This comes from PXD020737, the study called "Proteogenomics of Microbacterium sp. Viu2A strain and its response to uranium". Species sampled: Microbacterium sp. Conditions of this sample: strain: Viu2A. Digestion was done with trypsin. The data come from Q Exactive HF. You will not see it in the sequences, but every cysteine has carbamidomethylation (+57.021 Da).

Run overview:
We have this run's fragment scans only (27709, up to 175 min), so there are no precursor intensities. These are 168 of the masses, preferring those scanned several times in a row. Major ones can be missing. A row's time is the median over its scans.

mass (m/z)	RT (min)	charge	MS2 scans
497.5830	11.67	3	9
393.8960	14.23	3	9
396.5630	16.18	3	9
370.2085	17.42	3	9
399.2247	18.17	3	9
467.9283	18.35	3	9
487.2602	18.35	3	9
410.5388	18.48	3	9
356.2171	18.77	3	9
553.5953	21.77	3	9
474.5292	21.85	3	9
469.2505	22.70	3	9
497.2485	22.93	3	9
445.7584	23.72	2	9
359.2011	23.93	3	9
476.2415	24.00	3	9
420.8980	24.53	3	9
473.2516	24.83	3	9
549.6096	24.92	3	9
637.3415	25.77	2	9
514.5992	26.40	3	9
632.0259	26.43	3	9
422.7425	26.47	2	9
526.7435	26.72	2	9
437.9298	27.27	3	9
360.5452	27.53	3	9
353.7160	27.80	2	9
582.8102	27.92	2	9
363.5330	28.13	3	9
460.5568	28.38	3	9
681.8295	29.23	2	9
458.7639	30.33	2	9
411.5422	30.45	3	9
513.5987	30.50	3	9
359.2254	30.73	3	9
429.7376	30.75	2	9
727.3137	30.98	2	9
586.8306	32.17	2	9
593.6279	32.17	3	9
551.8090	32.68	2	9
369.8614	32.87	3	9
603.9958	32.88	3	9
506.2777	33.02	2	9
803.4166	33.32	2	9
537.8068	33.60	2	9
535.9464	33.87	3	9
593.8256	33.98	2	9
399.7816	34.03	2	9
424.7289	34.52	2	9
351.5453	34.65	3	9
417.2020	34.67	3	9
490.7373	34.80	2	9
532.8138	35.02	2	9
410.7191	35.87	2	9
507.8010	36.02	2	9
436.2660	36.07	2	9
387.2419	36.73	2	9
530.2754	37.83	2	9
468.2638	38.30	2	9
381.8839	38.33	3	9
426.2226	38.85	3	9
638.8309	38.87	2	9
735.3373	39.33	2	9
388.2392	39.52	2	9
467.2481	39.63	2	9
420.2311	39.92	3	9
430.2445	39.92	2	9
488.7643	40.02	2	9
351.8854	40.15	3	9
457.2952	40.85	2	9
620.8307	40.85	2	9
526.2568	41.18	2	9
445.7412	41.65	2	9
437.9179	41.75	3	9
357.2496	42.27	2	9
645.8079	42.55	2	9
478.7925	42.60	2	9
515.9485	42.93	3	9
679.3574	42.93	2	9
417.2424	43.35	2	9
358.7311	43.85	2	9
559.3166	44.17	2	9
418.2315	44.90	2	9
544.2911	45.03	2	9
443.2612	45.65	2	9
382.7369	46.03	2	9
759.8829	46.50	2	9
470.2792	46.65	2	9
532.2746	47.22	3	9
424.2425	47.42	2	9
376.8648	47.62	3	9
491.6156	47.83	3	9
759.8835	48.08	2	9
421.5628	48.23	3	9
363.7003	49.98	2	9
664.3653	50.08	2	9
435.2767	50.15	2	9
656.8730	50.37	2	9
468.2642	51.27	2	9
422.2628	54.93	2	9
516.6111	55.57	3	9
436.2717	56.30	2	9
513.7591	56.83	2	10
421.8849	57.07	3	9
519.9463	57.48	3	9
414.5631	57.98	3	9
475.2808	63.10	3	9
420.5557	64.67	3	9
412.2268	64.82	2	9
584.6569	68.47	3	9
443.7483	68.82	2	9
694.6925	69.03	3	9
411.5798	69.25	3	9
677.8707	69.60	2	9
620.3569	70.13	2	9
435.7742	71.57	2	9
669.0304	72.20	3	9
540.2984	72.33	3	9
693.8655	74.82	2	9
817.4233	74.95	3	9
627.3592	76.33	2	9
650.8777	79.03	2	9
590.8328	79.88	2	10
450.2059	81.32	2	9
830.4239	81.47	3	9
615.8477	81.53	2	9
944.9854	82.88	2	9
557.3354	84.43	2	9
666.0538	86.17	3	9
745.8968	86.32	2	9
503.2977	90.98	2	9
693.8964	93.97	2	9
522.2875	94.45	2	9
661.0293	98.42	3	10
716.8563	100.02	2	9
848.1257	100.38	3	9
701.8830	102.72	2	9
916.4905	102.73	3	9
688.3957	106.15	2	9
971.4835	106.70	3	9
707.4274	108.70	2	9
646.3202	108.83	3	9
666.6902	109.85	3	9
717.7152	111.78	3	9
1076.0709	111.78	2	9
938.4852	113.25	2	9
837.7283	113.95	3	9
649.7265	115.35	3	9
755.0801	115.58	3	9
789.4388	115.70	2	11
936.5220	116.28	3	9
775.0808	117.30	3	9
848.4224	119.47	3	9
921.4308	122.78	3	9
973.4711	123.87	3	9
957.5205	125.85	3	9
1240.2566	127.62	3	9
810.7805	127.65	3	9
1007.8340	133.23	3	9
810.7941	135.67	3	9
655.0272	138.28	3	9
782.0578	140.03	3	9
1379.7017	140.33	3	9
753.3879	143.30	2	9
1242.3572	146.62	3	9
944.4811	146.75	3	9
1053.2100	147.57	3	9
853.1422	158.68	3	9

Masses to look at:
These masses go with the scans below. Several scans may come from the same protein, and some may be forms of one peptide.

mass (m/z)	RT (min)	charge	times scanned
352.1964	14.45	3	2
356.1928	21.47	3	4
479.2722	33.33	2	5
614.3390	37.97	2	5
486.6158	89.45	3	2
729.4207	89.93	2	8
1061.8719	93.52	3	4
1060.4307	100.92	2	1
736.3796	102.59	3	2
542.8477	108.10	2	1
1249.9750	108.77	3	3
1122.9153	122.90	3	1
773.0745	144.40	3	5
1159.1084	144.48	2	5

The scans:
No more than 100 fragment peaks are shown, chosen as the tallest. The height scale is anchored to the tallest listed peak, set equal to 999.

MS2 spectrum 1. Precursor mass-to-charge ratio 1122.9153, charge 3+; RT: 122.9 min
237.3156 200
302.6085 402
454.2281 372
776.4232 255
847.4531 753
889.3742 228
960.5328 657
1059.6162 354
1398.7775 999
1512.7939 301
Potential peptides:
1. TGSGEVTAADISAPAGVEIQNPELVIATLNETAK: 60%
2. another sequence or form: 40%
Protein: DNA-directed RNA polymerase subunit alpha (NMQ05_14460, A0ACD4B485, Microbacterium maritypicum), if the peptide is right
Peak assignments: 1398.7775 -> y13; 847.4531 -> y8; 960.5328 -> y9; 454.2281 -> internal NPEL; 1059.6162 -> y10; 776.4232 -> y7; 889.3742 -> b10

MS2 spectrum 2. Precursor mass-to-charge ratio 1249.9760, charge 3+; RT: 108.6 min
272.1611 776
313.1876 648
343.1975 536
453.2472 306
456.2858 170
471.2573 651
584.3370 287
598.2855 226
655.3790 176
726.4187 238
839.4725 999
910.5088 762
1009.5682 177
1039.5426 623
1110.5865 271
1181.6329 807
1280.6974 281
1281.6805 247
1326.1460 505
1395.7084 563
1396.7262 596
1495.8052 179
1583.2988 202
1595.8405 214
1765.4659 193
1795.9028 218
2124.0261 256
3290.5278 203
Potential peptides: not identified

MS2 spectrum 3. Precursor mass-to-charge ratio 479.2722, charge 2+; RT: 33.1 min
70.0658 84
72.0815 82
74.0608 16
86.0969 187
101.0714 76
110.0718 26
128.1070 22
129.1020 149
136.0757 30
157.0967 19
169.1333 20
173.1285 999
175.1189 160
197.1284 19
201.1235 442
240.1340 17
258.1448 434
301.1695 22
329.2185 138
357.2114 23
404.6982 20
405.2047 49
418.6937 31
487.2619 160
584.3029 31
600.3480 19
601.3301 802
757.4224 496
Potential peptides:
1. TVGVPVTER: 99%
Protein: Uroporphyrinogen-III synthase (NMQ05_16295, A0ACD4B4N8, Microbacterium maritypicum)
Peak assignments: 173.1285 -> a2; 601.3301 -> y5; 757.4224 -> y7; 201.1235 -> b2; 258.1448 -> b3; 175.1189 -> y1; 129.1020 -> internal VG-CO; 329.2185 -> a4; 70.0658 -> P immonium; 72.0815 -> V immonium; 405.2047 -> y3; 584.3029 -> y5-NH3; 357.2114 -> b4; 301.1695 -> y5 2+; 169.1333 -> internal VP-CO; 197.1284 -> internal VP; 157.0967 -> internal VG; 240.1340 -> b3-H2O; 74.0608 -> a1

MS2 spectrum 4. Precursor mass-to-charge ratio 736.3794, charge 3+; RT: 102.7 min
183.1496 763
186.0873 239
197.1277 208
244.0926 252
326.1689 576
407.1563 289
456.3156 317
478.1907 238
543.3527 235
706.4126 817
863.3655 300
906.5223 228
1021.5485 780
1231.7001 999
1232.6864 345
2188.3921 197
Potential peptides:
1. NEYAEAGQIPIDSIYSPVLK: 99%
Protein: DNA-directed RNA polymerase subunit alpha (NMQ05_14460, A0ACD4B485, Microbacterium maritypicum)
Peak assignments: 1231.7001 -> y11; 706.4126 -> y6; 1021.5485 -> y9; 326.1689 -> internal PID; 456.3156 -> y4; 863.3655 -> b8; 407.1563 -> b3; 244.0926 -> b2; 186.0873 -> internal GQ; 478.1907 -> b4; 543.3527 -> y5; 906.5223 -> y8; 197.1277 -> internal PV

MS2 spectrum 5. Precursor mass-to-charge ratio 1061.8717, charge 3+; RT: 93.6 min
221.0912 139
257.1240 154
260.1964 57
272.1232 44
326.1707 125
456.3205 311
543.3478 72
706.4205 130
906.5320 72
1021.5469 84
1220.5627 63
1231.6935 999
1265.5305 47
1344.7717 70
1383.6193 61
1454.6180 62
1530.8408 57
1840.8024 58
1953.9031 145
Compared with scan 4, this peptide measures about 976.48 Da heavier. The peaks in common include scan 4's y4, y5, y6, y8, y9 and y11. Shifted by that mass: that scan's b2 to 1220.5627 (b11 here), b3 to 1383.6193 (b12 here).
Potential peptides:
1. GYVSATQNRNEYAEAGQIPIDSIYSPVLK: 90%
Protein: DNA-directed RNA polymerase subunit alpha (NMQ05_14460, A0ACD4B485, Microbacterium maritypicum)
Peak assignments: 1231.6935 -> y11; 456.3205 -> y4; 257.1240 -> internal AGQ; 221.0912 -> b2; 706.4205 -> y6; 326.1707 -> internal PID; 1021.5469 -> y9; 906.5320 -> y8; 543.3478 -> y5; 1344.7717 -> y12; 1220.5627 -> b11; 1383.6193 -> b12; 260.1964 -> y2; 272.1232 -> internal AEA

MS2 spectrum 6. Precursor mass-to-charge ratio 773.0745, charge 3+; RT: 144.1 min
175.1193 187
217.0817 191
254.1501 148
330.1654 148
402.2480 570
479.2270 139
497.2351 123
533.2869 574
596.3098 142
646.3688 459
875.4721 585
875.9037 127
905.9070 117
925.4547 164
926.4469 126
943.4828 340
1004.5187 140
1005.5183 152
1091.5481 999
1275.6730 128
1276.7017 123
Potential peptides:
1. EGINTVSELVALSETQLMNIR: 90%
Protein: DNA-directed RNA polymerase subunit alpha (NMQ05_14460, A0ACD4B485, Microbacterium maritypicum)
Peak assignments: 1091.5481 -> y9; 875.4721 -> y7; 533.2869 -> y4; 402.2480 -> y3; 646.3688 -> y5; 943.4828 -> b9; 217.0817 -> internal SE; 175.1193 -> y1; 925.4547 -> b9-H2O; 1005.5183 -> y8 13C; 330.1654 -> internal SEL; 596.3098 -> b6-H2O; 1004.5187 -> y8; 1275.6730 -> y11; 926.4469 -> b9-NH3; 497.2351 -> b5-H2O

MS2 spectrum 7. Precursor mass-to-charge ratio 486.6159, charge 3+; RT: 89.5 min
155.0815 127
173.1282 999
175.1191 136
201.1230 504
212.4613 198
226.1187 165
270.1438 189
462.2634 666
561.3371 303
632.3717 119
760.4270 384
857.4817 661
Potential peptides:
1. SLLSSIPGAAVTSVR: 99%
Protein: DNA-directed RNA polymerase subunit alpha (NMQ05_14460, A0ACD4B485, Microbacterium maritypicum)
Peak assignments: 173.1282 -> a2; 462.2634 -> y4; 857.4817 -> y9; 201.1230 -> b2; 760.4270 -> y8; 561.3371 -> y5; 226.1187 -> internal PGA; 175.1191 -> y1; 155.0815 -> internal PG; 632.3717 -> y6

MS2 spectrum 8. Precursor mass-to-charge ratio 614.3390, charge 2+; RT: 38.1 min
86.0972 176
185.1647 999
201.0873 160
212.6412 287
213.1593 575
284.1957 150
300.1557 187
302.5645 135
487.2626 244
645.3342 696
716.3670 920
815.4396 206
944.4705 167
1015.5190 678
Potential peptides:
1. LVAEVASAPNTR: 99%
Protein: histidine kinase (F6W70_06040, A0AAD3X433, Microbacterium maritypicum)
Peak assignments: 185.1647 -> a2; 716.3670 -> y7; 645.3342 -> y6; 1015.5190 -> y10; 213.1593 -> b2; 487.2626 -> y4; 815.4396 -> y8; 300.1557 -> internal VAE; 86.0972 -> L/I immonium; 944.4705 -> y9; 201.0873 -> internal AE; 284.1957 -> b3

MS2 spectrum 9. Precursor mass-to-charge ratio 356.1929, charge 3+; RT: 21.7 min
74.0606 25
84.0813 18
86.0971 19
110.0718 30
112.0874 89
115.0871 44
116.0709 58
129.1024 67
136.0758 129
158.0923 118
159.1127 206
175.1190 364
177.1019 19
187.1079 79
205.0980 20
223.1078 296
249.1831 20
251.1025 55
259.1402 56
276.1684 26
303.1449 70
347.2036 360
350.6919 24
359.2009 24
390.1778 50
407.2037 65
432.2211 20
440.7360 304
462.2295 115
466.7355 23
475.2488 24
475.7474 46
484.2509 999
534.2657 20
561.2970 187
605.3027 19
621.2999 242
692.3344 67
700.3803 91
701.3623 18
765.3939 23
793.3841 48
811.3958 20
Potential peptides:
1. VSYRVDATR: 99%
Protein: DNA-directed RNA polymerase subunit alpha (NMQ05_14460, A0ACD4B485, Microbacterium maritypicum)
Peak assignments: 484.2509 -> y8 2+; 175.1190 -> y1; 347.2036 -> y3; 440.7360 -> y7 2+; 223.1078 -> y4-NH3 2+; 159.1127 -> a2; 561.2970 -> y5; 136.0758 -> Y immonium; 158.0923 -> y1-NH3; 462.2295 -> y4; 700.3803 -> y6-NH3; 112.0874 -> R-NH3 immonium; 187.1079 -> b2; 407.2037 -> internal SYR; 259.1402 -> y2-NH3; 251.1025 -> internal SY; 276.1684 -> y2; 74.0606 -> T immonium; 475.2488 -> y8-H2O 2+; 359.2009 -> y6 2+; 350.6919 -> y6-NH3 2+; 534.2657 -> internal YRVD; 432.2211 -> y7-NH3 2+

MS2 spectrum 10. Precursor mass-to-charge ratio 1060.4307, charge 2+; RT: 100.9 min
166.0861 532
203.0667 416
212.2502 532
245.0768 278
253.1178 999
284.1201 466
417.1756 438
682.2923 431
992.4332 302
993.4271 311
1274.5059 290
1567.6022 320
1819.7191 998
Potential peptides:
1. DSVPGFDGAHFYGGSEDESF: 60%
2. another sequence or form: 40%
Protein: DNA-directed RNA polymerase subunit alpha (NMQ05_14460, A0ACD4B485, Microbacterium maritypicum), if the peptide is right
Peak assignments: 253.1178 -> y2; 166.0861 -> y1; 284.1201 -> b3-H2O; 417.1756 -> internal PGFD; 203.0667 -> b2; 1274.5059 -> y11; 245.0768 -> internal ED

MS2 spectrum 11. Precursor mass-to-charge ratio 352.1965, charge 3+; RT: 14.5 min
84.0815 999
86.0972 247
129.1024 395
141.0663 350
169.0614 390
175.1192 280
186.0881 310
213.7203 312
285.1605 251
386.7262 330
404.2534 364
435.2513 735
Potential peptides:
1. ANPGAIAERR: 90%
Protein: SDR family NAD(P)-dependent oxidoreductase (F6W70_08195, A0AAD4A0A2, Microbacterium maritypicum)
Peak assignments: 435.2513 -> y8 2+; 169.0614 -> b2-NH3; 386.7262 -> y7 2+; 186.0881 -> b2; 175.1192 -> y1; 86.0972 -> L/I immonium

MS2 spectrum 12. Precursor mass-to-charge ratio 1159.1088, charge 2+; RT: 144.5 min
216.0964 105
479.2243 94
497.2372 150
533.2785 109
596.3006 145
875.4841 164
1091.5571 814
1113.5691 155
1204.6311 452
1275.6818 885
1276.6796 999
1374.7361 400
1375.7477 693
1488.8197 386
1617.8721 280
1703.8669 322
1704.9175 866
Same neutral mass as scan 6, at another charge and at about the same time. Recurring here: scan 6's y4, y7, y9 and y11.
Potential peptides:
1. EGINTVSELVALSETQLMNIR: 90%
Protein: DNA-directed RNA polymerase subunit alpha (NMQ05_14460, A0ACD4B485, Microbacterium maritypicum)
Peak assignments: 1276.6796 -> y11 13C; 1275.6818 -> y11; 1091.5571 -> y9; 1204.6311 -> y10; 1374.7361 -> y12; 1703.8669 -> y15; 875.4841 -> y7; 1113.5691 -> b11; 497.2372 -> b5-H2O; 596.3006 -> b6-H2O; 533.2785 -> y4; 216.0964 -> internal NT

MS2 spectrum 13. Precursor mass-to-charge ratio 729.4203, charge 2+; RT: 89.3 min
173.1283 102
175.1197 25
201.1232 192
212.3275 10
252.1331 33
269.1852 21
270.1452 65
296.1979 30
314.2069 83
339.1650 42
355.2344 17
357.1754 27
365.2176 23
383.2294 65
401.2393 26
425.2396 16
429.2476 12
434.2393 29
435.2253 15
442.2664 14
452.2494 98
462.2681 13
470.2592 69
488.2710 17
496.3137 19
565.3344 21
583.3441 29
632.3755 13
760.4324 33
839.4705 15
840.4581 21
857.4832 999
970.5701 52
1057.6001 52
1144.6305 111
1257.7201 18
The same neutral mass as scan 7, in a different charge state and at about the same time. Shared peaks include scan 7's b2, y1, y4, y6, y8 and y9.
Potential peptides:
1. SLLSSIPGAAVTSVR: 99%
Protein: DNA-directed RNA polymerase subunit alpha (NMQ05_14460, A0ACD4B485, Microbacterium maritypicum)
Peak assignments: 857.4832 -> y9; 201.1232 -> b2; 1144.6305 -> y12; 173.1283 -> a2; 314.2069 -> b3; 470.2592 -> b5-H2O; 383.2294 -> b4-H2O; 970.5701 -> y10; 1057.6001 -> y11; 760.4324 -> y8; 296.1979 -> b3-H2O; 583.3441 -> b6-H2O; 401.2393 -> b4; 175.1197 -> y1; 840.4581 -> y9-NH3; 1257.7201 -> y13; 488.2710 -> b5; 839.4705 -> y9-H2O; 632.3755 -> y6; 462.2681 -> y4; 429.2476 -> y9 2+

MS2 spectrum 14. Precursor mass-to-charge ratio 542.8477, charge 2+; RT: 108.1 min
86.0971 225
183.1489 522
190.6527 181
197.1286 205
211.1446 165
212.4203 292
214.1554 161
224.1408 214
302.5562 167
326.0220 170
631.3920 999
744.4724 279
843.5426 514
Potential peptides:
1. QLVLPLFVR: 90%
Protein: Delta-aminolevulinic acid dehydratase (hemB, A0AAD3X2I8, Microbacterium maritypicum)
Peak assignments: 631.3920 -> y5; 183.1489 -> internal LP-CO; 843.5426 -> y7; 744.4724 -> y6; 86.0971 -> L/I immonium; 224.1408 -> b2-H2O; 211.1446 -> internal LP; 214.1554 -> a2

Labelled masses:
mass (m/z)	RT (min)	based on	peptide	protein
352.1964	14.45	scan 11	ANPGAIAERR	SDR family NAD(P)-dependent oxidoreductase (A0AAD4A0A2)
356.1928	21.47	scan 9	VSYRVDATR	DNA-directed RNA polymerase subunit alpha (A0ACD4B485)
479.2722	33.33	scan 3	TVGVPVTER	Uroporphyrinogen-III synthase (A0ACD4B4N8)
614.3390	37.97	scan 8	LVAEVASAPNTR	histidine kinase (A0AAD3X433)
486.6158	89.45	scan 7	SLLSSIPGAAVTSVR	DNA-directed RNA polymerase subunit alpha (A0ACD4B485)
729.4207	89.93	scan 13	SLLSSIPGAAVTSVR	DNA-directed RNA polymerase subunit alpha (A0ACD4B485)
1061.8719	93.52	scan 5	GYVSATQNRNEYAEAGQIPIDSIYSPVLK	DNA-directed RNA polymerase subunit alpha (A0ACD4B485)
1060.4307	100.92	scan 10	DSVPGFDGAHFYGGSEDESF (uncertain)	DNA-directed RNA polymerase subunit alpha (A0ACD4B485), if the peptide is right
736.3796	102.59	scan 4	NEYAEAGQIPIDSIYSPVLK	DNA-directed RNA polymerase subunit alpha (A0ACD4B485)
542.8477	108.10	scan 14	QLVLPLFVR	hemB
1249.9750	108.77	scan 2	unlabelled	-
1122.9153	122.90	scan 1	TGSGEVTAADISAPAGVEIQNPELVIATLNETAK (uncertain)	DNA-directed RNA polymerase subunit alpha (A0ACD4B485), if the peptide is right
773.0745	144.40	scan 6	EGINTVSELVALSETQLMNIR	DNA-directed RNA polymerase subunit alpha (A0ACD4B485)
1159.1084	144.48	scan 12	EGINTVSELVALSETQLMNIR	DNA-directed RNA polymerase subunit alpha (A0ACD4B485)

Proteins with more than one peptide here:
- Scans 4, 5, 6, 7, 9, 12 and 13: 5 peptides of DNA-directed RNA polymerase subunit alpha (NMQ05_14460, A0ACD4B485, Microbacterium maritypicum). These scans cover residues 41-55, 145-182 and 267-287 of its 329 residues. Scans 1 and 10 may belong here too.